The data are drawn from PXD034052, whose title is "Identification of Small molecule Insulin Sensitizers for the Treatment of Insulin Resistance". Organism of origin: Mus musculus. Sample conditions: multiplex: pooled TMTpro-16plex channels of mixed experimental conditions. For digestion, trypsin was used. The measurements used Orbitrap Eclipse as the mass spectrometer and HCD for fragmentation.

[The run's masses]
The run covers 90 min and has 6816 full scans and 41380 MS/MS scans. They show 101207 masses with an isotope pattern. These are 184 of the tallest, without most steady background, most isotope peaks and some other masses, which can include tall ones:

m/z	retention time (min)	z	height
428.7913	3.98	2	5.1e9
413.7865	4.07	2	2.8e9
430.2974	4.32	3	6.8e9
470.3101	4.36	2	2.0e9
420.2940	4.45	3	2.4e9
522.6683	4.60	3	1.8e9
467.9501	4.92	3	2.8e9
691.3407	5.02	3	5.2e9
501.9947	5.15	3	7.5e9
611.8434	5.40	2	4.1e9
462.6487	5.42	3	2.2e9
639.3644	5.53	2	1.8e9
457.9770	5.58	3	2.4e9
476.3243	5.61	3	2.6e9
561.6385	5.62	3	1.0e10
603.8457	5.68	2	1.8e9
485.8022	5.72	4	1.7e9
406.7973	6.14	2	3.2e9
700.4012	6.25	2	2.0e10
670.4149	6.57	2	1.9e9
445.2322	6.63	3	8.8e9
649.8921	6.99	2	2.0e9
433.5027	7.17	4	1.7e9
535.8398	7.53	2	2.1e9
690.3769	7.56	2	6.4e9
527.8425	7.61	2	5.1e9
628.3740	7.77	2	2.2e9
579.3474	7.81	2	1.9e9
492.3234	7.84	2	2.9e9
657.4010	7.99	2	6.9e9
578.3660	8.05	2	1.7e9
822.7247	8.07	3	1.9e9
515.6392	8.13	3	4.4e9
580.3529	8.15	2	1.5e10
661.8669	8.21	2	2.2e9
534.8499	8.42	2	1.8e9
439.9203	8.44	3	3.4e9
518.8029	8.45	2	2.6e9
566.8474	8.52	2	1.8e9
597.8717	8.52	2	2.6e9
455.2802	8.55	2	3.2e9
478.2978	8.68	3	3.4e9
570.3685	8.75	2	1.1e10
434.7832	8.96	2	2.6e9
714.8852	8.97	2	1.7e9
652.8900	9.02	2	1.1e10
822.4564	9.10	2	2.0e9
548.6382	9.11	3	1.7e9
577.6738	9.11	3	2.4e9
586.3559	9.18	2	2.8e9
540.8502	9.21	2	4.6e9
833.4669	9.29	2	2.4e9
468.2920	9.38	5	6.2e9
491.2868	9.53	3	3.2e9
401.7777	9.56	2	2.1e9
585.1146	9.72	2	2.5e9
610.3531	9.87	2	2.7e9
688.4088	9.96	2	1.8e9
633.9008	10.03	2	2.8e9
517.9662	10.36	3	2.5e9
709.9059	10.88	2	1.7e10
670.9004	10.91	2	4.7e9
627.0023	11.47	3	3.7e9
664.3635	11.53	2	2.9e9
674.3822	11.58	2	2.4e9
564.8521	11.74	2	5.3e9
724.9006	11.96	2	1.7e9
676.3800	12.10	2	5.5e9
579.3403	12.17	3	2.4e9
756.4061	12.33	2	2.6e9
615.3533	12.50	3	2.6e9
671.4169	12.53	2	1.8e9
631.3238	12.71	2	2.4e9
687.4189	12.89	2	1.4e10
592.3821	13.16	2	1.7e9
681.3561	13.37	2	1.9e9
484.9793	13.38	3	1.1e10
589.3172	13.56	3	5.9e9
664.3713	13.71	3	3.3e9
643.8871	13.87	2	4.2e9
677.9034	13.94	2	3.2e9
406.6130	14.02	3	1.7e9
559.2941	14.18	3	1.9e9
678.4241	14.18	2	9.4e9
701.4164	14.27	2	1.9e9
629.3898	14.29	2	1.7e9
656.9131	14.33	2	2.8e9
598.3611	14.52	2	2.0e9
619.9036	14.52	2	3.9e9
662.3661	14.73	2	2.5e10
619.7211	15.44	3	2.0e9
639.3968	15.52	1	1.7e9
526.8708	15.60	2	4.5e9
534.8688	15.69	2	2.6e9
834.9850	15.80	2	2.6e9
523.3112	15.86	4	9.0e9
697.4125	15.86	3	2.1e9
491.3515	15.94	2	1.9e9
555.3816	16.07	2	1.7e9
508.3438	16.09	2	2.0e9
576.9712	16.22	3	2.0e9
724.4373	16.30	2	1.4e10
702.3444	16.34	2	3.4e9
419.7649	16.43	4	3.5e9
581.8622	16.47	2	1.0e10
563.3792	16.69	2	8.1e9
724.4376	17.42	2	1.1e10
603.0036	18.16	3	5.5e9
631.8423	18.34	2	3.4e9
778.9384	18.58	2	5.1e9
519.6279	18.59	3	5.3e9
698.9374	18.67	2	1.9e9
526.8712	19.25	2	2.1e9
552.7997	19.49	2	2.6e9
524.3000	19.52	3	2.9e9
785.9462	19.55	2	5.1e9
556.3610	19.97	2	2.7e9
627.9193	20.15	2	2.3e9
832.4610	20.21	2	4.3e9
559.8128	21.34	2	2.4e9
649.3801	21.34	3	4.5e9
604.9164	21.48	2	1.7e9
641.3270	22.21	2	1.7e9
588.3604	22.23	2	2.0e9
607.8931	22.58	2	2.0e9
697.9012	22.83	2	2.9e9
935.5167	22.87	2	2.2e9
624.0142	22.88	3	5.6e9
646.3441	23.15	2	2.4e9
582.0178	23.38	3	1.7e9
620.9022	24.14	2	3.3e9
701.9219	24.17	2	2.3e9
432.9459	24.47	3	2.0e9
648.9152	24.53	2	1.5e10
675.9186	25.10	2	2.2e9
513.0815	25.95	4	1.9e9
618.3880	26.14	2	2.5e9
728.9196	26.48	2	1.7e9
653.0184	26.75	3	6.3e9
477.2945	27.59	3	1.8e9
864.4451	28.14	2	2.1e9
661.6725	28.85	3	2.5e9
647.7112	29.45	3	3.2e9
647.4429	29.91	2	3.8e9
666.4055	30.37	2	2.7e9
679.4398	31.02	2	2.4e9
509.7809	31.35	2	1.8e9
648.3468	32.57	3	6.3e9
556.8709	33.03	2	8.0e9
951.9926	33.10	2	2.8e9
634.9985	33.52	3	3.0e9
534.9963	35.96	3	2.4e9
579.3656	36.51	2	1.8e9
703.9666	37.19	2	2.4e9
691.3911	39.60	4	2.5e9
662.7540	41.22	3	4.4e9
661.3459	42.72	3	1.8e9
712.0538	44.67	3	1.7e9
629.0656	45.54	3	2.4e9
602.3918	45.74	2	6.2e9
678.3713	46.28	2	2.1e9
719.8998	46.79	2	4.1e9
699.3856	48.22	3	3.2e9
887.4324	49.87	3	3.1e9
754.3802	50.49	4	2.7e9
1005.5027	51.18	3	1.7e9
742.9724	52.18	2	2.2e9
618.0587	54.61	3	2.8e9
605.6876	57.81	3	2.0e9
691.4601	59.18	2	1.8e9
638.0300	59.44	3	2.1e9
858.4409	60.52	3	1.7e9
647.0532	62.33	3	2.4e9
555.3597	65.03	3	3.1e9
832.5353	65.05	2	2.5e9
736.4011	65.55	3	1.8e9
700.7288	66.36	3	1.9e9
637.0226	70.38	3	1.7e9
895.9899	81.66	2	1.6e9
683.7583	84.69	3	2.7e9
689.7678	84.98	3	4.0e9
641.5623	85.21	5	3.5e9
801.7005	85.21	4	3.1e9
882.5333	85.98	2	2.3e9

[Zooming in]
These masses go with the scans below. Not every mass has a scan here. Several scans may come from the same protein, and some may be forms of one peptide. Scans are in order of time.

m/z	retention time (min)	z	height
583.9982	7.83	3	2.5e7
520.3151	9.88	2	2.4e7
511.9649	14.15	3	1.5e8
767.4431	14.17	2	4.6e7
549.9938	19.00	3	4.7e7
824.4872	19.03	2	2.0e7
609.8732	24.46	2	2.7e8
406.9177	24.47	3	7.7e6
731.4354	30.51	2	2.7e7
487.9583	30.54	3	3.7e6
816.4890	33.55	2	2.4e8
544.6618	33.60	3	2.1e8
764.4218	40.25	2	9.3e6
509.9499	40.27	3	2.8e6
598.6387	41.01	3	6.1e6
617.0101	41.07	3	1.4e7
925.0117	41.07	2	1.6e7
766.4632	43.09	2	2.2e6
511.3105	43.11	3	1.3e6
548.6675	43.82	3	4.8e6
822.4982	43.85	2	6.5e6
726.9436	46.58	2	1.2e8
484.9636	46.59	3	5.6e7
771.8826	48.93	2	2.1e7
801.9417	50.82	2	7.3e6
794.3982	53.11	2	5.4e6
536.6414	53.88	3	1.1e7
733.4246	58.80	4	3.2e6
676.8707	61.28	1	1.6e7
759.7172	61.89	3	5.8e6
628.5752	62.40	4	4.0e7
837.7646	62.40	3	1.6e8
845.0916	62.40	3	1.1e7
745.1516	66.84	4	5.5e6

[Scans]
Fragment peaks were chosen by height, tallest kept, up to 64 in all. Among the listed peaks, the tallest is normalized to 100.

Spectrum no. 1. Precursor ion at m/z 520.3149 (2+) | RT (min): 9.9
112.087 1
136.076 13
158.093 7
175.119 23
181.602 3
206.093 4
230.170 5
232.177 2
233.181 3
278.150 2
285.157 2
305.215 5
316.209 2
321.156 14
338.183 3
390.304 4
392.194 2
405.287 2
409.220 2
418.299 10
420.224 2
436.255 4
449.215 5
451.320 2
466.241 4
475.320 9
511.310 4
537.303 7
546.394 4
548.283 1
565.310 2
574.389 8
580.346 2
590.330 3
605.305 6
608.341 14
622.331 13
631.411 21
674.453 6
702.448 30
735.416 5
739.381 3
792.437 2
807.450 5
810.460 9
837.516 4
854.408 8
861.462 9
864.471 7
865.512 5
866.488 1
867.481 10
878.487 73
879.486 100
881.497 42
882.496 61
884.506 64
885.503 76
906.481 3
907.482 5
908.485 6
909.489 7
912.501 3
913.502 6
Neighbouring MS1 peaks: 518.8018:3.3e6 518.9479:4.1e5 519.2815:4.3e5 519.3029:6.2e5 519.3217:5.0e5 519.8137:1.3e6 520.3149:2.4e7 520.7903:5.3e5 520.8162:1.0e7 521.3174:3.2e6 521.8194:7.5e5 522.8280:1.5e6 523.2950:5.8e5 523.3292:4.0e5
Ions assigned: 175.12 (y1+ +R), 338.18 (y2+ +Y), 409.22 (y3+ +A), 466.24 (y4+ +G), 565.31 (y5+ +V), 622.33 (y6+ +G), 418.30 (b1+ +[TMTpro]-L), 475.32 (b2+ +G), 574.39 (b3+ +V), 631.41 (b4+ +G), 702.45 (b5+ +A), 865.51 (b6+ +Y), 158.09 (y1-NH3+), 321.16 (y2-NH3+), 392.19 (y3-NH3+), 449.22 (y4-NH3+), 548.28 (y5-NH3+), 605.31 (y6-NH3+), 390.30 (a1+), 546.39 (a3+), 674.45 (a5+), 837.52 (a6+), 511.31 (precursor-H2O++), 285.16 (internal-GVGA), 112.09 (R-NH3 immonium), 136.08 (Y immonium), 305.22 (whole tag)
Matches:
- [TMTpro]-LGVGAYR	0.99
From: Aspartate aminotransferase, mitochondrial (Got2, P05202) (or a close relative)

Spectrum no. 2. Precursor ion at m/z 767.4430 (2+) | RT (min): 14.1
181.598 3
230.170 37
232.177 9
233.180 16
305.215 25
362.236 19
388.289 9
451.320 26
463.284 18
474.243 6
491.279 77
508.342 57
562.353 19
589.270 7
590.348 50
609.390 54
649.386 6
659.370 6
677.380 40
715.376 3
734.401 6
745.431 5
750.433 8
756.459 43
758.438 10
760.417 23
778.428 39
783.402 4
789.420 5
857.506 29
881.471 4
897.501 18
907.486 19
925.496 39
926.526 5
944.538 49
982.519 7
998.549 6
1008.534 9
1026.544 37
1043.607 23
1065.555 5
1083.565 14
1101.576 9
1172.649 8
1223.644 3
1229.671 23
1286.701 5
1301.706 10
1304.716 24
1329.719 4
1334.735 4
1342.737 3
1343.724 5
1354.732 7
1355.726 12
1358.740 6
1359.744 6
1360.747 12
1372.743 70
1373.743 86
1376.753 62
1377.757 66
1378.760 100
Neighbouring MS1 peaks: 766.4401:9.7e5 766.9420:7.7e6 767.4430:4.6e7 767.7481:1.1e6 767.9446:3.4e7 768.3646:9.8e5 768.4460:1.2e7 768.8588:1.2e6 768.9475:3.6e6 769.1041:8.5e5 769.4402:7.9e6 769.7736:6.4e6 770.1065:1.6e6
Ions assigned: 451.32 (y1+ +K[TMTpro]), 508.34 (y2+ +G), 609.39 (y3+ +T), 756.46 (y4+ +F), 857.51 (y5+ +T), 944.54 (y6+ +S), 1043.61 (y7+ +V), 1172.65 (y8+ +E), 362.24 (b1+ +[TMTpro]-G), 491.28 (b2+ +E), 590.35 (b3+ +V), 677.38 (b4+ +S), 778.43 (b5+ +T), 925.50 (b6+ +F), 1026.54 (b7+ +T), 1083.57 (b8+ +G), 926.53 (y6-H2O+), 659.37 (b4-H2O+), 760.42 (b5-H2O+), 907.49 (b6-H2O+), 1008.53 (b7-H2O+), 1065.56 (b8-H2O+), 463.28 (a2+), 562.35 (a3+), 649.39 (a4+), 750.43 (a5+), 897.50 (a6+), 998.55 (a7+), 758.44 (precursor-H2O++), 305.22 (whole tag)
Matches:
- [TMTpro]-GEVSTFTGK[TMTpro]	0.99
From: Malectin (Mlec, Q6ZQI3)

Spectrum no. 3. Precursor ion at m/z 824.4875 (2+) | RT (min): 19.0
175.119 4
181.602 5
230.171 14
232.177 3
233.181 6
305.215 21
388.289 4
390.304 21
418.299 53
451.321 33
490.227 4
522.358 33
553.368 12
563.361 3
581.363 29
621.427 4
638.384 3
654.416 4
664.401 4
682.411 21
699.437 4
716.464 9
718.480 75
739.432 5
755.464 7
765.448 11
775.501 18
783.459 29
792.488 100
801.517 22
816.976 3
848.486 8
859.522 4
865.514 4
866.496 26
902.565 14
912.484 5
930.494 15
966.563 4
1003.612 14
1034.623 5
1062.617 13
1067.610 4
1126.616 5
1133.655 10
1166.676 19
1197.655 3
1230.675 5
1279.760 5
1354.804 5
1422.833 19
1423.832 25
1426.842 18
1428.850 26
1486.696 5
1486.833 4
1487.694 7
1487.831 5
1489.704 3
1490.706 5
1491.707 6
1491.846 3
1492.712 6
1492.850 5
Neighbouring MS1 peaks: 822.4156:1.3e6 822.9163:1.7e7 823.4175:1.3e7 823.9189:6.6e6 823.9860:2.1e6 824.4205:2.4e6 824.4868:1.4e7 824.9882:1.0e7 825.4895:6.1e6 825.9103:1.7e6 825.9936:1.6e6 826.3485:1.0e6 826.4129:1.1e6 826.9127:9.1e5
Ions assigned: 451.32 (y1+ +K[TMTpro]), 522.36 (y2+ +A), 621.43 (y3+ +V), 718.48 (y4+ +P), 865.51 (y5+ +M[Oxidation]), 966.56 (y6+ +T), 1067.61 (y7+ +T), 1230.68 (y8+ +Y), 418.30 (b1+ +[TMTpro]-L), 581.36 (b2+ +Y), 682.41 (b3+ +T), 783.46 (b4+ +T), 930.49 (b5+ +M[Oxidation]), 1126.62 (b7+ +PV), 1197.66 (b8+ +A), 801.52 (y5-CH4SO+), 848.49 (y5-NH3+), 902.57 (y6-CH4SO+), 1003.61 (y7-CH4SO+), 1166.68 (y8-CH4SO+), 664.40 (b3-H2O+), 765.45 (b4-H2O+), 866.50 (b5-CH4SO+), 912.48 (b5-H2O+), 1062.62 (b7-CH4SO+), 1133.66 (b8-CH4SO+), 390.30 (a1+), 553.37 (a2+), 654.42 (a3+), 755.46 (a4+), 792.49 (precursor-CH4SO++), 305.22 (whole tag)
Matches:
- [TMTpro]-LYTTM[Oxidation]PVAK[TMTpro]	0.99
From: Eukaryotic translation initiation factor 3 subunit L (Eif3l, Q8QZY1)

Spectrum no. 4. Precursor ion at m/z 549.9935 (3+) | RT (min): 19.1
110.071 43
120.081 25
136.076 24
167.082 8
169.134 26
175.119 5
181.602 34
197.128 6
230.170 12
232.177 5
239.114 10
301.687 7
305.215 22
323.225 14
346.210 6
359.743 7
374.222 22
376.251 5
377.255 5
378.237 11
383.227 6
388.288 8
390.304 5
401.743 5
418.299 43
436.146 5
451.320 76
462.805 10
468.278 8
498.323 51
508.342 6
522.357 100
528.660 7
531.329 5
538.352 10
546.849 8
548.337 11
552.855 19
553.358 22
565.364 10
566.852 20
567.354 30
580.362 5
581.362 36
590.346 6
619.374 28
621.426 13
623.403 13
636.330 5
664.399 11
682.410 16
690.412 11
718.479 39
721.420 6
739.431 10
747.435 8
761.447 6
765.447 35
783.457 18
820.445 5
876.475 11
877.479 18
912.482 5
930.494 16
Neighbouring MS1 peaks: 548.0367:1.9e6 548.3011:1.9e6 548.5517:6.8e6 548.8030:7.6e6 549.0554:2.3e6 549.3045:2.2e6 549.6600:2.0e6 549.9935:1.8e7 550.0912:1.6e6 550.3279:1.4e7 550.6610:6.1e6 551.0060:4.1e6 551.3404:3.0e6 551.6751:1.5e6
The same neutral mass as scan 3, in a different charge state and at about the same time. Recurring here: scan 3's b2+, b3+, b4+, b5+, y1+, y2+, y3+ and y4+.
Ions assigned: 451.32 (y1+ +K[TMTpro]), 522.36 (y2+ +A), 621.43 (y3+ +V), 718.48 (y4+ +P), 359.74 (y4++), 418.30 (b1+ +[TMTpro]-L), 581.36 (b2+ +Y), 682.41 (b3+ +T), 783.46 (b4+ +T), 930.49 (b5+ +M[Oxidation]), 664.40 (b3-H2O+), 765.45 (b4-H2O+), 912.48 (b5-H2O+), 390.30 (a1+), 528.66 (precursor-CH4SO+++), 169.13 (internal-PV-CO), 197.13 (internal-PV), 136.08 (Y immonium), 305.22 (whole tag)
Matches:
- [TMTpro]-LYTTM[Oxidation]PVAK[TMTpro]	0.99
From: Eukaryotic translation initiation factor 3 subunit L (Eif3l, Q8QZY1)
Likely also present: [TMTpro]-AATAAADFTAK[TMTpro], 3+, precursor 549.32. Ions: 548.34 (b3+), 619.37 (b4+), 623.40 (y3+), 690.41 (b5+), 761.45 (b6+), 876.48 (b7+)

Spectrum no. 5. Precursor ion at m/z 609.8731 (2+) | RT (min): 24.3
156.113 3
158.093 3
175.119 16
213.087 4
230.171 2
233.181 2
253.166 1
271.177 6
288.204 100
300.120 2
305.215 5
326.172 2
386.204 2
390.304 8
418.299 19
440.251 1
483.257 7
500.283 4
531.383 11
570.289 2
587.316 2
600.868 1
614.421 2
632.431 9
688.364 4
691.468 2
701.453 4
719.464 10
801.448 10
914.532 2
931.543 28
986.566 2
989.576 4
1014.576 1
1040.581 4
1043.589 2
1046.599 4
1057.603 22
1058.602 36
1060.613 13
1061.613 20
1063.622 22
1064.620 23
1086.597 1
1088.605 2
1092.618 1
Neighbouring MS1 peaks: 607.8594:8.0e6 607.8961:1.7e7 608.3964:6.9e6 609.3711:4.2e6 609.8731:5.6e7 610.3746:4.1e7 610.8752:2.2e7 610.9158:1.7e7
Ions assigned: 175.12 (y1+ +R), 288.20 (y2+ +L), 500.28 (y4+ +PD), 587.32 (y5+ +S), 688.36 (y6+ +T), 801.45 (y7+ +L), 418.30 (b1+ +[TMTpro]-I), 531.38 (b2+ +L), 632.43 (b3+ +T), 719.46 (b4+ +S), 931.54 (b6+ +PD), 158.09 (y1-NH3+), 271.18 (y2-NH3+), 386.20 (y3-NH3+), 483.26 (y4-NH3+), 570.29 (y5-NH3+), 614.42 (b3-H2O+), 701.45 (b4-H2O+), 390.30 (a1+), 691.47 (a4+), 600.87 (precursor-H2O++), 213.09 (internal-PD), 300.12 (internal-SPD), 326.17 (internal-PDL), 305.22 (whole tag)
Matches:
- [TMTpro]-ILTSPDLR	0.99
From: Aspartate aminotransferase, mitochondrial (Got2, P05202)

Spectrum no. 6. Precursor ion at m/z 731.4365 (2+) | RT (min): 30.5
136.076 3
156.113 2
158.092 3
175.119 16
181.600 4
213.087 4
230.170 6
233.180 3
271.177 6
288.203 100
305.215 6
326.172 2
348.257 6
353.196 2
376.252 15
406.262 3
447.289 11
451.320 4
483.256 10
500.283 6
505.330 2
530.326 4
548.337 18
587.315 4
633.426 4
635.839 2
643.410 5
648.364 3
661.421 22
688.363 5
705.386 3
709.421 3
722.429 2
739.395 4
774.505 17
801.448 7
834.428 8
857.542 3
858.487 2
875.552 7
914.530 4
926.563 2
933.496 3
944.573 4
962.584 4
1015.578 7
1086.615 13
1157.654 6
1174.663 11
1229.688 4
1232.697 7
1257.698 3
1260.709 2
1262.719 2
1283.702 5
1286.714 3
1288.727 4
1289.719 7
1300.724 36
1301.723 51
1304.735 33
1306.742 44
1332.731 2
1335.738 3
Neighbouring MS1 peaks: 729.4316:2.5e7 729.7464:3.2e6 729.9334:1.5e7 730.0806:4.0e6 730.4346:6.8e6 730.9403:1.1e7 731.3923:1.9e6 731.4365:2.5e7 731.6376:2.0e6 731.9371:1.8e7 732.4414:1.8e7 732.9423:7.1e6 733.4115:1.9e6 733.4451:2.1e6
Against scan 5, the neutral mass is about 243.13 Da heavier. The peaks in common include scan 5's y1+, y2+, y4+, y5+, y6+ and y7+. Shifted by that mass: scan 5's b1+ to 661.42 (b4+ here), b2+ to 774.51 (b5+ here), b3+ to 875.55 (b6+ here), b4+ to 962.58 (b7+ here), b6+ to 1174.66 (b9+ here).
Ions assigned: 175.12 (y1+ +R), 288.20 (y2+ +L), 500.28 (y4+ +PD), 587.32 (y5+ +S), 688.36 (y6+ +T), 801.45 (y7+ +L), 914.53 (y8+ +I), 1015.58 (y9+ +T), 1086.62 (y10+ +A), 376.25 (b1+ +[TMTpro]-A), 447.29 (b2+ +A), 548.34 (b3+ +T), 661.42 (b4+ +I), 774.51 (b5+ +L), 875.55 (b6+ +T), 962.58 (b7+ +S), 1174.66 (b9+ +PD), 158.09 (y1-NH3+), 271.18 (y2-NH3+), 483.26 (y4-NH3+), 530.33 (b3-H2O+), 643.41 (b4-H2O+), 857.54 (b6-H2O+), 944.57 (b7-H2O+), 348.26 (a1+), 633.43 (a4+), 722.43 (precursor-H2O++), 213.09 (internal-PD), 326.17 (internal-PDL), 305.22 (whole tag)
Matches:
- [TMTpro]-AATILTSPDLR	0.99
From: Aspartate aminotransferase, mitochondrial (Got2, P05202)

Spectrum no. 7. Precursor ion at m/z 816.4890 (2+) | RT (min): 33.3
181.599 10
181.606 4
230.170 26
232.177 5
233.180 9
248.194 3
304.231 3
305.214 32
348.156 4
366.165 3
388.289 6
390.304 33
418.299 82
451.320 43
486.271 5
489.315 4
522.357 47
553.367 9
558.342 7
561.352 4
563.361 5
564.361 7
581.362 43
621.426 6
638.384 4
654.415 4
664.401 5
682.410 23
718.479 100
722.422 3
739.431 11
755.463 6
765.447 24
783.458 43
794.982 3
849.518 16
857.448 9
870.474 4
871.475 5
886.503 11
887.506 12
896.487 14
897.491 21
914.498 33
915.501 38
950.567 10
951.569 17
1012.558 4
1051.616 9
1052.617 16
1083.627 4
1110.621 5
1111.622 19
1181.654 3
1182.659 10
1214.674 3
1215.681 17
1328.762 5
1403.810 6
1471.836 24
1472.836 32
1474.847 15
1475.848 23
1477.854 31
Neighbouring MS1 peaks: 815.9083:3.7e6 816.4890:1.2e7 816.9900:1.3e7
Against scan 4, the neutral mass is about 16.00 Da lighter. The peaks in common include scan 4's b1+, b2+, b3+, b4+, y1+, y2+, y3+ and y4+. Moved by the same mass: that scan's b5+ to 914.50.
Ions assigned: 451.32 (y1+ +K[TMTpro]), 522.36 (y2+ +A), 621.43 (y3+ +V), 718.48 (y4+ +P), 849.52 (y5+ +M), 950.57 (y6+ +T), 1051.62 (y7+ +T), 1214.67 (y8+ +Y), 418.30 (b1+ +[TMTpro]-L), 581.36 (b2+ +Y), 682.41 (b3+ +T), 783.46 (b4+ +T), 914.50 (b5+ +M), 1110.62 (b7+ +PV), 1181.65 (b8+ +A), 664.40 (b3-H2O+), 765.45 (b4-H2O+), 896.49 (b5-H2O+), 390.30 (a1+), 553.37 (a2+), 654.42 (a3+), 755.46 (a4+), 886.50 (a5+), 348.16 (internal-YTT-H2O), 366.17 (internal-YTT), 305.21 (whole tag), 915.50 (b5+ 13C)
Matches:
- [TMTpro]-LYTTMPVAK[TMTpro]	0.99
From: Eukaryotic translation initiation factor 3 subunit L (Eif3l, Q8QZY1)

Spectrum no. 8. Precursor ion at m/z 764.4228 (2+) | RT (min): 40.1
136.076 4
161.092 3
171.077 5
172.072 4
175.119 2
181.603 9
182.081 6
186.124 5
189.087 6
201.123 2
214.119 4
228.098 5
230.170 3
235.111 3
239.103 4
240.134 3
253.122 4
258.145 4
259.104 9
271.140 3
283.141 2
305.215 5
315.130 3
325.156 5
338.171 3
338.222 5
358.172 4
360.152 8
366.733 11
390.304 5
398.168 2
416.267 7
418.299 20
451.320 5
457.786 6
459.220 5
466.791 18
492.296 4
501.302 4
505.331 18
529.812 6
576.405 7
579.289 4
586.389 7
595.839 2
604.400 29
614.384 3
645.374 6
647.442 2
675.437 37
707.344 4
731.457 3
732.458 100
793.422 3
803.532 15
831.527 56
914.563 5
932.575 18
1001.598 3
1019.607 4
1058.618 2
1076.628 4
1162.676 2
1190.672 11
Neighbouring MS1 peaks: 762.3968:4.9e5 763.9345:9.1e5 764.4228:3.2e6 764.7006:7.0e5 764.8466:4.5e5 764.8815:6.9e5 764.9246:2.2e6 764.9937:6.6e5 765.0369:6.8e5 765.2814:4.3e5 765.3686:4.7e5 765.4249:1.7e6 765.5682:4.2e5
Ions assigned: 182.08 (y1+ +Y), 239.10 (y2+ +G), 338.17 (y3+ +V), 418.30 (b1+ +[TMTpro]-I), 505.33 (b2+ +S), 604.40 (b3+ +V), 675.44 (b4+ +A), 732.46 (b5+ +G), 831.53 (b6+ +V), 932.58 (b7+ +T), 1019.61 (b8+ +S), 1076.63 (b9+ +G), 1190.67 (b10+ +N), 586.39 (b3-H2O+), 914.56 (b7-H2O+), 1001.60 (b8-H2O+), 1058.62 (b9-H2O+), 390.30 (a1+), 576.41 (a3+), 647.44 (a4+), 803.53 (a6+), 1162.68 (a10+), 161.09 (internal-TS-CO), 171.08 (internal-TS-H2O), 172.07 (internal-GN), 186.12 (internal-NV-CO), 189.09 (internal-TS), 201.12 (internal-VT), 214.12 (internal-NV), 240.13 (internal-SVA-H2O), 258.15 (internal-SVA), 259.10 (internal-SGN), 271.14 (internal-GNV), 358.17 (internal-SGNV), 360.15 (internal-TSGN), 136.08 (Y immonium), 305.22 (whole tag)
Matches:
- [TMTpro]-ISVAGVTSGNVGY	0.99
From: Aspartate aminotransferase, mitochondrial (Got2, P05202)

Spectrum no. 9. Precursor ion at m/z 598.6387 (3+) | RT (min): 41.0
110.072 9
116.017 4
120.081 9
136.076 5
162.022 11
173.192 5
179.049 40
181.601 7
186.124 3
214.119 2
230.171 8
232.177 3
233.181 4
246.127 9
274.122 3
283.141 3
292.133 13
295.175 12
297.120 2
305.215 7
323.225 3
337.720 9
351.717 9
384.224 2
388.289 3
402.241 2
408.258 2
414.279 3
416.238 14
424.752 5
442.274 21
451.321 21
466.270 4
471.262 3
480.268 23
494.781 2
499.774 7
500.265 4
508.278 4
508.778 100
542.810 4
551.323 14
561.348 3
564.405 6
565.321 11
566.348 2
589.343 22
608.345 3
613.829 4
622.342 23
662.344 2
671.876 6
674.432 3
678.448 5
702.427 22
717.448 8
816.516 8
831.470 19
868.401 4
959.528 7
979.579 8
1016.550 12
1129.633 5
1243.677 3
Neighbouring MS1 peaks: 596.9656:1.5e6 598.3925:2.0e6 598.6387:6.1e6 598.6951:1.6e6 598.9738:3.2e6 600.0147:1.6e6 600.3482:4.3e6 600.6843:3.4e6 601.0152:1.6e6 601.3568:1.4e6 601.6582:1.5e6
Ions assigned: 179.05 (y1+ +C[Carbamidomethyl]), 292.13 (y2+ +L), 442.27 (b1+ +[TMTpro]-H), 589.34 (b2+ +F), 295.18 (b2++), 702.43 (b3+ +I), 351.72 (b3++), 831.47 (b4+ +E), 416.24 (b4++), 959.53 (b5+ +Q), 480.27 (b5++), 1016.55 (b6+ +G), 508.78 (b6++), 1129.63 (b7+ +I), 565.32 (b7++), 1243.68 (b8+ +N), 622.34 (b8++), 671.88 (b9++ +V), 274.12 (y2-H2O+), 471.26 (b5-H2O++), 499.77 (b6-H2O++), 500.27 (b6-NH3++), 613.83 (b8-NH3++), 414.28 (a1+), 561.35 (a2+), 674.43 (a3+), 186.12 (internal-NV-CO), 214.12 (internal-NV), 384.22 (internal-GINV), 110.07 (H immonium), 120.08 (F immonium), 305.22 (whole tag)
Matches:
- [TMTpro]-HFIEQGINVC[Carbamidomethyl]LC[Carbamidomethyl]	0.99
From: Aspartate aminotransferase, mitochondrial (Got2, P05202)

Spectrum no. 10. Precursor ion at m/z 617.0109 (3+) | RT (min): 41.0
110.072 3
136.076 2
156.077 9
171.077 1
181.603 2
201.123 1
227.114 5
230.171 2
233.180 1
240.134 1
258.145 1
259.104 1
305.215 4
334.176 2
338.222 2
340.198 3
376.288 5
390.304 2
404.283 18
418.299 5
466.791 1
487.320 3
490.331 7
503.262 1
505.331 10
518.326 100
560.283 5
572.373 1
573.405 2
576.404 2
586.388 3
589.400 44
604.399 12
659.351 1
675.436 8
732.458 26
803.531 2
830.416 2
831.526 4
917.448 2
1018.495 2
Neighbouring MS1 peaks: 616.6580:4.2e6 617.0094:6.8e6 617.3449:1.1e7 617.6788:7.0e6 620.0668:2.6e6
Relative to scan 8, the neutral mass is about 321.18 Da heavier. The peaks in common include scan 8's b1+, b2+, b3+, b4+, b5+ and b6+. Moved by the same mass: that scan's y1+ to 503.26 (y4+ here), y2+ to 560.28 (y5+ here), y3+ to 659.35 (y6+ here).
Ions assigned: 156.08 (y1+ +H), 227.11 (y2+ +A), 340.20 (y3+ +L), 503.26 (y4+ +Y), 560.28 (y5+ +G), 659.35 (y6+ +V), 830.42 (y8+ +GN), 917.45 (y9+ +S), 1018.50 (y10+ +T), 418.30 (b1+ +[TMTpro]-I), 505.33 (b2+ +S), 604.40 (b3+ +V), 675.44 (b4+ +A), 732.46 (b5+ +G), 831.53 (b6+ +V), 487.32 (b2-H2O+), 586.39 (b3-H2O+), 390.30 (a1+), 576.40 (a3+), 803.53 (a6+), 240.13 (internal-SVA-H2O), 258.15 (internal-SVA), 259.10 (internal-SGN), 334.18 (internal-GYL), 110.07 (H immonium), 136.08 (Y immonium), 305.22 (whole tag)
Matches:
- [TMTpro]-ISVAGVTSGNVGYLAH	0.99
From: Aspartate aminotransferase, mitochondrial (Got2, P05202)

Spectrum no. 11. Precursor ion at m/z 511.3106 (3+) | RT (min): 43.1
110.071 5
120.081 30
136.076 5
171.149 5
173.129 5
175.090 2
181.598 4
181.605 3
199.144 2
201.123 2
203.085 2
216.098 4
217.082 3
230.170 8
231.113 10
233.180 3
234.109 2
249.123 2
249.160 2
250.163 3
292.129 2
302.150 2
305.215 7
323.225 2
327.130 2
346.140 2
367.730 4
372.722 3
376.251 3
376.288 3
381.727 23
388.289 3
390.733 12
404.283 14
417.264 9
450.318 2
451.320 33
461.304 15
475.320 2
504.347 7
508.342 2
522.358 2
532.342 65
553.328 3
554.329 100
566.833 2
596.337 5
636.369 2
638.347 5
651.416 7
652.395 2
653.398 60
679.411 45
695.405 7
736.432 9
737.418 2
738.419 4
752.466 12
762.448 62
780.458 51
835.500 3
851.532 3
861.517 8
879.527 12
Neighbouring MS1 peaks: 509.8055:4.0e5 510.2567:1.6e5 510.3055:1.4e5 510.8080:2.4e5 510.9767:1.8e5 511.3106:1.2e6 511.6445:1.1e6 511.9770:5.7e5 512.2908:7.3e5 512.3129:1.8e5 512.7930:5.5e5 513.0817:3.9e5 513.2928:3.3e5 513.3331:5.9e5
Ions assigned: 451.32 (y1+ +K[TMTpro]), 554.33 (y2+ +C), 653.40 (y3+ +V), 752.47 (y4+ +V), 404.28 (b1+ +[TMTpro]-V), 461.30 (b2+ +G), 532.34 (b3+ +A), 679.41 (b4+ +F), 780.46 (b5+ +T), 879.53 (b6+ +V), 636.37 (y3-NH3+), 835.50 (y5-H2O+), 762.45 (b5-H2O+), 861.52 (b6-H2O+), 376.29 (a1+), 504.35 (a3+), 651.42 (a4+), 851.53 (a6+), 171.15 (internal-VV-CO), 173.13 (internal-TV-CO), 175.09 (internal-VC-CO), 199.14 (internal-VV), 201.12 (internal-TV), 203.09 (internal-VC), 231.11 (internal-FT-H2O), 249.12 (internal-FT), 120.08 (F immonium), 305.22 (whole tag)
Matches:
- [TMTpro]-VGAFTVVCK[TMTpro]	0.99
From: Aspartate aminotransferase, mitochondrial (Got2, P05202)

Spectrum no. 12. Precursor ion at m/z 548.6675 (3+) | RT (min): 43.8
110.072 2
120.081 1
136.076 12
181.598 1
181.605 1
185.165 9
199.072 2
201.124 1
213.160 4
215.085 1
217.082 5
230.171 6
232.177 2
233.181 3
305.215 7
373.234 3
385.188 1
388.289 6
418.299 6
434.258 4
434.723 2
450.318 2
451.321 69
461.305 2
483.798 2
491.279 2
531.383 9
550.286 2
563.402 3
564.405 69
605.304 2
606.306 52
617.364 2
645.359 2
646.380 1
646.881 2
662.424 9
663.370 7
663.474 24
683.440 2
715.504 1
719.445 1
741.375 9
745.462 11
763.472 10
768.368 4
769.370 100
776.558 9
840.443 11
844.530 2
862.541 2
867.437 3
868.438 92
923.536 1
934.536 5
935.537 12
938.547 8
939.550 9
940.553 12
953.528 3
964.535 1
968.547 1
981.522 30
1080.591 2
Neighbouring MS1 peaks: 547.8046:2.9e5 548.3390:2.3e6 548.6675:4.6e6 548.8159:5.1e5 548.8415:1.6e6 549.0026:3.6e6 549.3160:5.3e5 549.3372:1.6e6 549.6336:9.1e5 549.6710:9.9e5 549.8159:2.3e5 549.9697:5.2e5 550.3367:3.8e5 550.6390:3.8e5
Ions assigned: 451.32 (y1+ +K[TMTpro]), 564.41 (y2+ +L), 663.47 (y3+ +V), 776.56 (y4+ +L), 434.26 (b1+ +[TMTpro]-E), 491.28 (b2+ +G), 606.31 (b3+ +D), 769.37 (b4+ +Y), 868.44 (b5+ +V), 981.52 (b6+ +L), 1080.59 (b7+ +V), 741.38 (a4+), 840.44 (a5+), 953.53 (a6+), 185.17 (internal-VL-CO), 213.16 (internal-VL), 136.08 (Y immonium), 305.22 (whole tag)
Matches:
- [TMTpro]-EGDYVLVLK[TMTpro]	0.99
From: Malectin (Mlec, Q6ZQI3)

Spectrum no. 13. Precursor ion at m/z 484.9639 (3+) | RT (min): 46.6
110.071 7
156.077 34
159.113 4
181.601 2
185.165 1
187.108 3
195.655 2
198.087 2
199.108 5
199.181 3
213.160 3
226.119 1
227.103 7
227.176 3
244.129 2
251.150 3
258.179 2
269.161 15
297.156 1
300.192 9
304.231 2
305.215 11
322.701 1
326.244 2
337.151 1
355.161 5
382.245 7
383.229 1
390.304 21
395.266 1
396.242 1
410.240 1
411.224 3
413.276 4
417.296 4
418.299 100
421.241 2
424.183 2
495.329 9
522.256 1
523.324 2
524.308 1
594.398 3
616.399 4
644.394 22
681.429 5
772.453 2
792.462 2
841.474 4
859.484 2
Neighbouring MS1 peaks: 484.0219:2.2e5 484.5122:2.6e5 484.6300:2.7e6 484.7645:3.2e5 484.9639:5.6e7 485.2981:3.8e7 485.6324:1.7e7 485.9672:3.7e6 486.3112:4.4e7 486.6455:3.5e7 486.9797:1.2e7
Ions assigned: 156.08 (y1+ +H), 269.16 (y2+ +L), 382.25 (y3+ +L), 495.33 (y4+ +L), 594.40 (y5+ +V), 681.43 (y6+ +S), 418.30 (b1+ +[TMTpro]-I), 644.39 (b3+ +PE), 772.45 (b4+ +Q), 859.48 (b5+ +S), 251.15 (y2-H2O+), 792.46 (y7-NH3+), 396.24 (y7-H2O++), 841.47 (b5-H2O+), 390.30 (a1+), 616.40 (a3+), 159.11 (internal-SV-CO), 185.17 (internal-VL-CO), 187.11 (internal-SV), 199.11 (internal-PE-CO), 199.18 (internal-LL-CO), 213.16 (internal-VL), 227.10 (internal-PE), 227.18 (internal-LL), 300.19 (internal-SVL), 326.24 (internal-VLL), 337.15 (internal-PEQ-H2O), 355.16 (internal-PEQ), 413.28 (internal-SVLL), 110.07 (H immonium), 305.22 (whole tag)
Matches:
- [TMTpro]-IPEQSVLLLH	0.99
From: Aspartate aminotransferase, mitochondrial (Got2, P05202)

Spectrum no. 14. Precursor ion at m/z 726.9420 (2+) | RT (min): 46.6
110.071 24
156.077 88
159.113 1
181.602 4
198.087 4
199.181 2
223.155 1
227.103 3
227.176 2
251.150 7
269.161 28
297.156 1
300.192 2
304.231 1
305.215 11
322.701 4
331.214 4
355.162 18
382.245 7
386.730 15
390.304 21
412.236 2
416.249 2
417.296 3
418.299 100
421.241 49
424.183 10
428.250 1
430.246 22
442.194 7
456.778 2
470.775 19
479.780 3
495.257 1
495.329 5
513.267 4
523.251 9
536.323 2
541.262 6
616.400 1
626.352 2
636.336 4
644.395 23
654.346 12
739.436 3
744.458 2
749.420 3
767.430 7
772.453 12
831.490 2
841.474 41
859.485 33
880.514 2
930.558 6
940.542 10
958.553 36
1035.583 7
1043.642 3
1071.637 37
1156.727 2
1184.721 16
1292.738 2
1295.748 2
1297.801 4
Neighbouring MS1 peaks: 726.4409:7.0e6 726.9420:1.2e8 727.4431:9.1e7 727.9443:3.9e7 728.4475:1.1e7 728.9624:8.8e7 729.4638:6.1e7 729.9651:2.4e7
The same neutral mass as scan 13, at another charge and at about the same time. Recurring here: that scan's b1+, b3+, b4+, b5+, y1+, y2+, y3+ and y4+.
Ions assigned: 156.08 (y1+ +H), 269.16 (y2+ +L), 382.25 (y3+ +L), 495.33 (y4+ +L), 1035.58 (y9+), 418.30 (b1+ +[TMTpro]-I), 644.40 (b3+ +PE), 772.45 (b4+ +Q), 859.49 (b5+ +S), 958.55 (b6+ +V), 1071.64 (b7+ +L), 1184.72 (b8+ +L), 1297.80 (b9+ +L), 251.15 (y2-H2O+), 841.47 (b5-H2O+), 940.54 (b6-H2O+), 390.30 (a1+), 616.40 (a3+), 744.46 (a4+), 831.49 (a5+), 930.56 (a6+), 1043.64 (a7+), 1156.73 (a8+), 199.18 (internal-LL-CO), 227.10 (internal-PE), 227.18 (internal-LL), 300.19 (internal-SVL), 355.16 (internal-PEQ), 428.25 (internal-QSVL), 442.19 (internal-PEQS), 541.26 (internal-PEQSV), 654.35 (internal-PEQSVL), 110.07 (H immonium), 305.22 (whole tag)
Matches:
- [TMTpro]-IPEQSVLLLH	0.99
From: Aspartate aminotransferase, mitochondrial (Got2, P05202)

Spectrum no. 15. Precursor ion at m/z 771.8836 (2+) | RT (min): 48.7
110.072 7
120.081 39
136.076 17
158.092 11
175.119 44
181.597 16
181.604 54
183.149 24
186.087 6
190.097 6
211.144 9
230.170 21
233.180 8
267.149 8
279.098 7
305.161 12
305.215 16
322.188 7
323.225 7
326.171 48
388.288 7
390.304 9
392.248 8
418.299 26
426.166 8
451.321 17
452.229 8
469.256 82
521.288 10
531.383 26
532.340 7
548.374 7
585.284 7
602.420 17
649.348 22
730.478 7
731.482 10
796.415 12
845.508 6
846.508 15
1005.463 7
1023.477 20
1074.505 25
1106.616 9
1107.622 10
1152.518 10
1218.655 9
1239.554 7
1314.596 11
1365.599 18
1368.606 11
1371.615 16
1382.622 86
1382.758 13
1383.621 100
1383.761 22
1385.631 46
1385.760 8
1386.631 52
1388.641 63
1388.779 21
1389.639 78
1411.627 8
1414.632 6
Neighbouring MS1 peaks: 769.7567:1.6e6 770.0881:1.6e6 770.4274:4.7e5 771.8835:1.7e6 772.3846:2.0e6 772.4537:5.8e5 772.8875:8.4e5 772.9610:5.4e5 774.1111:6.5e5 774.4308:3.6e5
Ions assigned: 175.12 (y1+ +R), 322.19 (y2+ +F), 469.26 (y3+ +F), 392.25 (b1+ +[TMTpro]-S), 521.29 (b2+ +E), 649.35 (b3+ +Q), 796.42 (b4+ +F), 1074.51 (b6+ +YD), 158.09 (y1-NH3+), 305.16 (y2-NH3+), 452.23 (y3-NH3+), 426.17 (internal-FYD), 120.08 (F immonium), 136.08 (Y immonium), 305.22 (whole tag)
Matches:
- [TMTpro]-SEQFYDFFR	0.99
From: Calcium-binding protein 39 (Cab39, Q06138)

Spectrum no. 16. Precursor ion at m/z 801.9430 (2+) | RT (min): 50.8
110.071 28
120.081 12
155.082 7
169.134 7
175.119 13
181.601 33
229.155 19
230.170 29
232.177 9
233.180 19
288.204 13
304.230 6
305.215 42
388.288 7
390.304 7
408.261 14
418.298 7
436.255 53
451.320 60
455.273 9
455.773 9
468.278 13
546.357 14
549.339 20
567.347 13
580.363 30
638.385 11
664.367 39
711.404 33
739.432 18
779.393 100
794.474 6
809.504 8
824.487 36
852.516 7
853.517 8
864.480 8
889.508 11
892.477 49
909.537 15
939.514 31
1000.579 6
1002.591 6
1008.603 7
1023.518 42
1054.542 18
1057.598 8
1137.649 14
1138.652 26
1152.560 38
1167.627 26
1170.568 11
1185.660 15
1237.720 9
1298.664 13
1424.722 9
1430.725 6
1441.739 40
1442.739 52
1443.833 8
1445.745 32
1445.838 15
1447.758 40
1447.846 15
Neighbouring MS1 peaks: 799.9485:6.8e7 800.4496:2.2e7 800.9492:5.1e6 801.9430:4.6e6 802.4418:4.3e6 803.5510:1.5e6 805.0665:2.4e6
Ions assigned: 451.32 (y1+ +K[TMTpro]), 580.36 (y2+ +E), 711.40 (y3+ +M), 824.49 (y4+ +L), 939.51 (y5+ +D), 1054.54 (y6+ +D), 1167.63 (y7+ +L), 436.26 (b1+ +[TMTpro]-M), 549.34 (b2+ +L), 664.37 (b3+ +D), 779.39 (b4+ +D), 892.48 (b5+ +L), 1023.52 (b6+ +M), 1152.56 (b7+ +E), 408.26 (a1+), 864.48 (a5+), 305.22 (whole tag)
Matches:
- [TMTpro]-MLDDLMEK[TMTpro]	0.99
From: Adenylate kinase 2, mitochondrial (Ak2, Q9WTP6)

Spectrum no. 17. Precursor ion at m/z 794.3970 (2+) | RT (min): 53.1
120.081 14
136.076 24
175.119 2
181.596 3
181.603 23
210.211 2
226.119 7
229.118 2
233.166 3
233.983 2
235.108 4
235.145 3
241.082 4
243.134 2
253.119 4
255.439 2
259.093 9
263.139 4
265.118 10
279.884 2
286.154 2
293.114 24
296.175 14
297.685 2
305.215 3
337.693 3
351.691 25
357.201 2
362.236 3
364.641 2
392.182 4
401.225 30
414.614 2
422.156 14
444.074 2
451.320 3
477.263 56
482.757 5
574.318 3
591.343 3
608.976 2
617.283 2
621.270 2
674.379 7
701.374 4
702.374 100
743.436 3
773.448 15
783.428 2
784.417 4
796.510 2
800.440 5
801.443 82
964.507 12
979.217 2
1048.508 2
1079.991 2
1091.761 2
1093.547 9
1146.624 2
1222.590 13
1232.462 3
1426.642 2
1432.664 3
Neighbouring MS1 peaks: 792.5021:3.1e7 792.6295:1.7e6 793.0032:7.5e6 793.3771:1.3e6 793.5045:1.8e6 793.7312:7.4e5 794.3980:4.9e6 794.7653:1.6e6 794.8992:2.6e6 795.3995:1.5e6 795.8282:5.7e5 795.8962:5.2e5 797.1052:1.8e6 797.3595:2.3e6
Ions assigned: 253.12 (y2+ +FS), 362.24 (b1+ +[TMTpro]-G), 477.26 (b2+ +D), 574.32 (b3+ +P), 702.37 (b4+ +Q), 801.44 (b5+ +V), 964.51 (b6+ +Y), 1093.55 (b7+ +E), 1222.59 (b8+ +E), 235.11 (y2-H2O+), 783.43 (b5-H2O+), 784.42 (b5-NH3+), 674.38 (a4+), 773.45 (a5+), 226.12 (internal-PQ), 235.15 (internal-VY-CO), 241.08 (internal-EE-H2O), 243.13 (internal-EL), 259.09 (internal-EE), 263.14 (internal-VY), 265.12 (internal-YE-CO), 293.11 (internal-YE), 392.18 (internal-VYE), 422.16 (internal-YEE), 120.08 (F immonium), 136.08 (Y immonium), 305.22 (whole tag)
Matches:
- [TMTpro]-GDPQVYEELFS	0.99
From: Eukaryotic translation initiation factor 3 subunit L (Eif3l, Q8QZY1)

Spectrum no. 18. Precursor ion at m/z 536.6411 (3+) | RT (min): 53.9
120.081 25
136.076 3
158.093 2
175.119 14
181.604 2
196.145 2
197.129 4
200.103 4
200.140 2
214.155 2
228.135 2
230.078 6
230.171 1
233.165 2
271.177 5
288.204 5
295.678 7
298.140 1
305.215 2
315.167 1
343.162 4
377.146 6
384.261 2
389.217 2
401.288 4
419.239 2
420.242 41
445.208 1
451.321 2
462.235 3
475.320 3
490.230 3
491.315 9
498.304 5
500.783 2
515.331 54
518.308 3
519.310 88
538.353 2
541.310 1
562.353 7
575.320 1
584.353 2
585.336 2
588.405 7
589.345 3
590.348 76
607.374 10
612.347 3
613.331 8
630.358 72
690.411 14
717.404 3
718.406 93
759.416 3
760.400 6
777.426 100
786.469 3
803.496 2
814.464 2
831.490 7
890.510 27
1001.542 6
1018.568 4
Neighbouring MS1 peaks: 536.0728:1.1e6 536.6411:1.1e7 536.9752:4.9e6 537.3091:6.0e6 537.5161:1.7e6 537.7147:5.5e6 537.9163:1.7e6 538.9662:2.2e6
Ions assigned: 175.12 (y1+ +R), 288.20 (y2+ +L), 401.29 (y3+ +I), 515.33 (y4+ +N), 630.36 (y5+ +N[Deamidated]), 777.43 (y6+ +F), 389.22 (y6++), 890.51 (y7+ +I), 1018.57 (y8+ +Q), 420.24 (b1+ +[TMTpro]-D), 519.31 (b2+ +V), 590.35 (b3+ +A), 718.41 (b4+ +Q), 831.49 (b5+ +I), 158.09 (y1-NH3+), 271.18 (y2-NH3+), 384.26 (y3-NH3+), 498.30 (y4-NH3+), 613.33 (y5-NH3+), 760.40 (y6-NH3+), 1001.54 (y8-NH3+), 814.46 (b5-NH3+), 491.32 (a2+), 562.35 (a3+), 690.41 (a4+), 803.50 (a5+), 200.10 (internal-AQ), 200.14 (internal-NI-CO), 228.14 (internal-NI), 230.08 (internal-N[Deamidated]N), 343.16 (internal-N[Deamidated]NI), 377.15 (internal-FN[Deamidated]N), 490.23 (internal-IFN[Deamidated]N), 120.08 (F immonium), 305.22 (whole tag)
Matches:
- [TMTpro]-DVAQIFN[Deamidated]NILR	0.99
From: Calcium-binding protein 39 (Cab39, Q06138)

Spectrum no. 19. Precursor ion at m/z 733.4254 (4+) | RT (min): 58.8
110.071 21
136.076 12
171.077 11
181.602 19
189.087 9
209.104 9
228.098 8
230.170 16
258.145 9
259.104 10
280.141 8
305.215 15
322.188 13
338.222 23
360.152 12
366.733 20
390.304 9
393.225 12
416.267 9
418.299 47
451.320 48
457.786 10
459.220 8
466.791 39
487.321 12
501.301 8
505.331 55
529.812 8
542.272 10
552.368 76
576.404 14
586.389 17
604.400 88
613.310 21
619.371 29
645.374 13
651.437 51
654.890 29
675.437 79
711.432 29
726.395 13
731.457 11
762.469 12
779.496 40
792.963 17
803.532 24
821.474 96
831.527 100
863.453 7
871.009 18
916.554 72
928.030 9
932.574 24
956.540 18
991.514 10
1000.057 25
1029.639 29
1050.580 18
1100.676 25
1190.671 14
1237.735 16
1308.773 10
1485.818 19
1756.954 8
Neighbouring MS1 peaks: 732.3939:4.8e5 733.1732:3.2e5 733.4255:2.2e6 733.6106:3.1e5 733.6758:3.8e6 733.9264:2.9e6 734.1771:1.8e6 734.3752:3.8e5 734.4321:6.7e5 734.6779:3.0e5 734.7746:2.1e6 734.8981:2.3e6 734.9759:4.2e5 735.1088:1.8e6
Compared with scan 10, the neutral mass is about 1081.66 Da heavier. The peaks in common include scan 10's b1+, b2+, b3+, b4+ and b6+. Moved by the same mass: scan 10's y1+ to 1237.74 (y8+ here), y2+ to 1308.77 (y9+ here).
Ions assigned: 451.32 (y1+ +K[TMTpro]), 552.37 (y2+ +T), 651.44 (y3+ +V), 779.50 (y4+ +Q), 916.55 (y5+ +H), 1029.64 (y6+ +I), 1100.68 (y7+ +A), 1237.74 (y8+ +H), 619.37 (y8++), 1308.77 (y9+ +A), 654.89 (y9++), 711.43 (y10++ +L), 792.96 (y11++ +Y), 821.47 (y12++ +G), 871.01 (y13++ +V), 928.03 (y14++ +N), 956.54 (y15++ +G), 1000.06 (y16++ +S), 1050.58 (y17++ +T), 418.30 (b1+ +[TMTpro]-I), 505.33 (b2+ +S), 604.40 (b3+ +V), 675.44 (b4+ +A), 831.53 (b6+ +GV), 932.57 (b7+ +T), 1190.67 (b10+ +SGN), 762.47 (y4-NH3+), 487.32 (b2-H2O+), 586.39 (b3-H2O+), 390.30 (a1+), 576.40 (a3+), 803.53 (a6+), 171.08 (internal-TS-H2O), 189.09 (internal-TS), 209.10 (internal-AH), 258.15 (internal-SVA), 259.10 (internal-SGN), 280.14 (internal-AHA), 322.19 (internal-LAH), 360.15 (internal-TSGN), 393.23 (internal-LAHA), 110.07 (H immonium), 136.08 (Y immonium), 305.22 (whole tag)
Matches:
- [TMTpro]-ISVAGVTSGNVGYLAHAIHQVTK[TMTpro]	0.99
From: Aspartate aminotransferase, mitochondrial (Got2, P05202)

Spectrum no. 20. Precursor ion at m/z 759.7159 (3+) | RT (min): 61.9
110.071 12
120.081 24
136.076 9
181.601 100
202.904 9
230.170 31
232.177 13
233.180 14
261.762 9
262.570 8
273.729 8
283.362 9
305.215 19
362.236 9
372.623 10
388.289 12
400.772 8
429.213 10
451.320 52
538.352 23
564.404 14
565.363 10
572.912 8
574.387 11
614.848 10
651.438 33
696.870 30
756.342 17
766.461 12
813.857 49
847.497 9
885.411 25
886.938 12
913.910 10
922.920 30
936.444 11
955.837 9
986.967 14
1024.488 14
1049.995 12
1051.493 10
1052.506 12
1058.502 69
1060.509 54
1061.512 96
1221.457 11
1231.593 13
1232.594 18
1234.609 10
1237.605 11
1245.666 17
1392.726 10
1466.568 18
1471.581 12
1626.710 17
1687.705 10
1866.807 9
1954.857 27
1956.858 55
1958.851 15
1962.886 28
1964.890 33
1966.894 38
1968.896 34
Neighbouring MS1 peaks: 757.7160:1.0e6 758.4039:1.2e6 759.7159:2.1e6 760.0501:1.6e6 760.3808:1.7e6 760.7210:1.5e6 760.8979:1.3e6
Ions assigned: 451.32 (y1+ +K[TMTpro]), 538.35 (y2+ +S), 651.44 (y3+ +I), 766.46 (y4+ +D), 1245.67 (y9+), 1392.73 (y10+ +F), 696.87 (y10++), 936.44 (y14++), 885.41 (b5+), 1626.71 (b12+), 120.08 (F immonium), 305.22 (whole tag)
Matches:
- [TMTpro]-TC[Carbamidomethyl]GFDFSGALEDISK[TMTpro] and a sodium ion in place of a proton (+21.982 Da), position not fixed by the fragments	0.90
From: Aspartate aminotransferase, mitochondrial (Got2, P05202)

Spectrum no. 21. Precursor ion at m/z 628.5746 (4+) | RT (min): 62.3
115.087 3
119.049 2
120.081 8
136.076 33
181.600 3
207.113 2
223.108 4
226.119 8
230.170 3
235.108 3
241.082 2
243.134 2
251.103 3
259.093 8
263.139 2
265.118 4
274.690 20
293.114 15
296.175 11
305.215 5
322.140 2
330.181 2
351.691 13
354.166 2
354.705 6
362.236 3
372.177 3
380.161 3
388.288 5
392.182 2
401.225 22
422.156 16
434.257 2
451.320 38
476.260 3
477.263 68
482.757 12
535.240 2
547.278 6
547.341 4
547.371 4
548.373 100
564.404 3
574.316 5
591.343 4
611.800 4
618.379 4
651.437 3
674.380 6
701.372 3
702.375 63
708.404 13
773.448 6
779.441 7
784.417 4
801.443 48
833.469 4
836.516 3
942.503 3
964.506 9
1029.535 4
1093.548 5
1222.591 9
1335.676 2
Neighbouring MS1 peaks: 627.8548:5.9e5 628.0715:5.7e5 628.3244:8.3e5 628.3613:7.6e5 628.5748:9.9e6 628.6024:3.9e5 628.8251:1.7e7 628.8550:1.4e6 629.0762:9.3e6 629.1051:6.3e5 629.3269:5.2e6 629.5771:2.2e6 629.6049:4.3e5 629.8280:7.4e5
Relative to scan 17, the neutral mass is about 923.49 Da heavier. The peaks in common include that scan's b1+, b2+, b3+, b4+, b5+, b6+, b7+ and b8+.
Ions assigned: 451.32 (y1+ +K[TMTpro]), 548.37 (y2+ +P), 274.69 (y2++), 708.40 (y3+ +C[Carbamidomethyl]), 354.71 (y3++), 779.44 (y4+ +A), 942.50 (y5+ +Y), 1029.54 (y6+ +S), 362.24 (b1+ +[TMTpro]-G), 477.26 (b2+ +D), 574.32 (b3+ +P), 702.38 (b4+ +Q), 801.44 (b5+ +V), 964.51 (b6+ +Y), 1093.55 (b7+ +E), 1222.59 (b8+ +E), 1335.68 (b9+ +L), 784.42 (b5-NH3+), 674.38 (a4+), 773.45 (a5+), 207.11 (internal-FS-CO), 223.11 (internal-SY-CO), 226.12 (internal-PQ), 235.11 (internal-FS), 241.08 (internal-EE-H2O), 243.13 (internal-EL), 251.10 (internal-SY), 259.09 (internal-EE), 263.14 (internal-VY), 265.12 (internal-YE-CO), 293.11 (internal-YE), 322.14 (internal-SYA), 354.17 (internal-EEL-H2O), 372.18 (internal-EEL), 392.18 (internal-VYE), 422.16 (internal-YEE), 535.24 (internal-YEEL), 120.08 (F immonium), 136.08 (Y immonium), 305.22 (whole tag)
Matches:
- [TMTpro]-GDPQVYEELFSYAC[Carbamidomethyl]PK[TMTpro]	0.99
From: Eukaryotic translation initiation factor 3 subunit L (Eif3l, Q8QZY1)

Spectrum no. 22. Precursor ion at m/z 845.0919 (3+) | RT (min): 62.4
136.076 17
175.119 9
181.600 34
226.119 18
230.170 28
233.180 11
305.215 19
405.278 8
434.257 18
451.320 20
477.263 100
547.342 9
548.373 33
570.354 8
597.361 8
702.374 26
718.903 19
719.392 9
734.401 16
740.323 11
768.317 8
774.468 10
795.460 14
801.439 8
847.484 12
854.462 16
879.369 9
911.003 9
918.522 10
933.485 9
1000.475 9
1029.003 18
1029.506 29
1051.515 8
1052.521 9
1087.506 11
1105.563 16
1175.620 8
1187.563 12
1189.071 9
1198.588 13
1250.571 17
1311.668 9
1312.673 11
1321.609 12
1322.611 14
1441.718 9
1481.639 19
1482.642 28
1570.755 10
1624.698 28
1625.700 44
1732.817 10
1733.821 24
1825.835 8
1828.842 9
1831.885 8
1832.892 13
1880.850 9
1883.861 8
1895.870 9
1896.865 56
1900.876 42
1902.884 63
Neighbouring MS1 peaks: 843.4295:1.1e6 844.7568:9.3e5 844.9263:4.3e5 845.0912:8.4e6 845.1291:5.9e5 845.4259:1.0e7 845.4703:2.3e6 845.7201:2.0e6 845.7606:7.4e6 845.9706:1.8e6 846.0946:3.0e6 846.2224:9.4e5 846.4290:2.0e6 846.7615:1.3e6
Ions assigned: nothing assigned
Matches: unidentified

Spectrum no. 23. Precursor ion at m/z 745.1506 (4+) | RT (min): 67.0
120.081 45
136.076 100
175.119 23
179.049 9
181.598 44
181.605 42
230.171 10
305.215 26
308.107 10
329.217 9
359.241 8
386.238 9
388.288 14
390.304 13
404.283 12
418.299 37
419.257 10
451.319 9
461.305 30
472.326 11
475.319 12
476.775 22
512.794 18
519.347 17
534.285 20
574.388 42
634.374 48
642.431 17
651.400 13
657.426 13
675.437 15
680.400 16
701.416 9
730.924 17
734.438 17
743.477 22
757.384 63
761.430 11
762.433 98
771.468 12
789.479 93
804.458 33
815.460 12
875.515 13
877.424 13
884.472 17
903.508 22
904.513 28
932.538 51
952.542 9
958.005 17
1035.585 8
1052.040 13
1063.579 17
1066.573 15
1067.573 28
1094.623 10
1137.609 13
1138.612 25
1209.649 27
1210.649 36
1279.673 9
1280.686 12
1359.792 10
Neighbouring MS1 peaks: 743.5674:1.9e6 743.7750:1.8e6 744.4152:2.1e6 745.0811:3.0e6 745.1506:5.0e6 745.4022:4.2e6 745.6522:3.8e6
Ions assigned: 175.12 (y1+ +R), 757.38 (y6+), 1359.79 (y9+ +GLK[TMTpro]), 680.40 (y9++), 730.92 (y10++ +T), 804.46 (y11++ +F), 884.47 (y12++ +C[Carbamidomethyl]), 958.01 (y13++ +F), 1052.04 (y15++ +GM), 418.30 (b1+ +[TMTpro]-I), 519.35 (b2+ +T), 634.37 (b3+ +D), 762.43 (b4+ +Q), 875.52 (b5+ +I), 932.54 (b6+ +G), 1063.58 (b7+ +M), 1210.65 (b8+ +F), 1279.67 (b17-NH3++), 390.30 (a1+), 734.44 (a4+), 1035.59 (a7+), 120.08 (F immonium), 305.22 (whole tag)
Matches:
- [TMTpro]-ITDQIGMFC[Carbamidomethyl]FTGLK[TMTpro]PEQVER	0.99
From: Aspartate aminotransferase, mitochondrial (Got2, P05202)

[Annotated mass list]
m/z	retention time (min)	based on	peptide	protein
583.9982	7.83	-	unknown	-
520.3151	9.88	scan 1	[TMTpro]-LGVGAYR	Got2 (or a close relative)
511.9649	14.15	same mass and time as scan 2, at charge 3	[TMTpro]-GEVSTFTGK[TMTpro]	Mlec
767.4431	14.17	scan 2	[TMTpro]-GEVSTFTGK[TMTpro]	Mlec
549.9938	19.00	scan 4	[TMTpro]-LYTTM[Oxidation]PVAK[TMTpro]	Eif3l
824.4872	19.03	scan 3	[TMTpro]-LYTTM[Oxidation]PVAK[TMTpro]	Eif3l
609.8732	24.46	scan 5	[TMTpro]-ILTSPDLR	Got2
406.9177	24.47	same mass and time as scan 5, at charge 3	[TMTpro]-ILTSPDLR	Got2
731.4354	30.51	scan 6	[TMTpro]-AATILTSPDLR	Got2
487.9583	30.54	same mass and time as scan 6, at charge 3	[TMTpro]-AATILTSPDLR	Got2
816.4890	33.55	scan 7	[TMTpro]-LYTTMPVAK[TMTpro]	Eif3l
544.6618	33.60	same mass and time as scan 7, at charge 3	[TMTpro]-LYTTMPVAK[TMTpro]	Eif3l
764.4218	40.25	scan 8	[TMTpro]-ISVAGVTSGNVGY	Got2
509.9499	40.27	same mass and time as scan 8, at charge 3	[TMTpro]-ISVAGVTSGNVGY	Got2
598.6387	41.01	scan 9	[TMTpro]-HFIEQGINVC[Carbamidomethyl]LC[Carbamidomethyl]	Got2
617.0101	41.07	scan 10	[TMTpro]-ISVAGVTSGNVGYLAH	Got2
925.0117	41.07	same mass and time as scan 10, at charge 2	[TMTpro]-ISVAGVTSGNVGYLAH	Got2
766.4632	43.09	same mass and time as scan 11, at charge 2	[TMTpro]-VGAFTVVCK[TMTpro]	Got2
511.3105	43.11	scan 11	[TMTpro]-VGAFTVVCK[TMTpro]	Got2
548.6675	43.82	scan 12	[TMTpro]-EGDYVLVLK[TMTpro]	Mlec
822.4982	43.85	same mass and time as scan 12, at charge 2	[TMTpro]-EGDYVLVLK[TMTpro]	Mlec
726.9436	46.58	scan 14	[TMTpro]-IPEQSVLLLH	Got2
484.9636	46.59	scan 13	[TMTpro]-IPEQSVLLLH	Got2
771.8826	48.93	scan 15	[TMTpro]-SEQFYDFFR	Cab39
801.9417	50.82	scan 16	[TMTpro]-MLDDLMEK[TMTpro]	Ak2
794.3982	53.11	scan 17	[TMTpro]-GDPQVYEELFS	Eif3l
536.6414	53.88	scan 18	[TMTpro]-DVAQIFN[Deamidated]NILR	Cab39
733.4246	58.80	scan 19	[TMTpro]-ISVAGVTSGNVGYLAHAIHQVTK[TMTpro]	Got2
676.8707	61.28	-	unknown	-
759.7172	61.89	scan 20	[TMTpro]-TC[Carbamidomethyl]GFDFSGALEDISK[TMTpro], carrying a sodium ion in place of a proton (+21.982 Da) at an undetermined site	Got2
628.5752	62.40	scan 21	[TMTpro]-GDPQVYEELFSYAC[Carbamidomethyl]PK[TMTpro]	Eif3l
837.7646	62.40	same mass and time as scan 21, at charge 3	[TMTpro]-GDPQVYEELFSYAC[Carbamidomethyl]PK[TMTpro]	Eif3l
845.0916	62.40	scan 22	unknown	-
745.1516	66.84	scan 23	[TMTpro]-ITDQIGMFC[Carbamidomethyl]FTGLK[TMTpro]PEQVER	Got2

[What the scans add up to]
- Scans 1, 5, 6, 8, 9, 10, 11, 13, 14, 19, 20 and 23: 11 peptides of Aspartate aminotransferase, mitochondrial (Got2, P05202). These scans cover residues 62-68, 186-210, 263-274, 288-296, 327-337, 374-393 and 408-430 of its 430 residues. 1 of the peptides could also come from a close relative.
- Scans 2 and 12: 2 peptides of Malectin (Mlec, Q6ZQI3). These scans cover residues 117-125 and 181-189 of its 291 residues.
- Scans 3, 4, 7, 17 and 21: 3 peptides of Eukaryotic translation initiation factor 3 subunit L (Eif3l, Q8QZY1). These scans cover residues 404-419 and 466-474 of its 564 residues.
- Scans 15 and 18: 2 peptides of Calcium-binding protein 39 (Cab39, Q06138). These scans cover residues 97-107 and 163-171 of its 341 residues.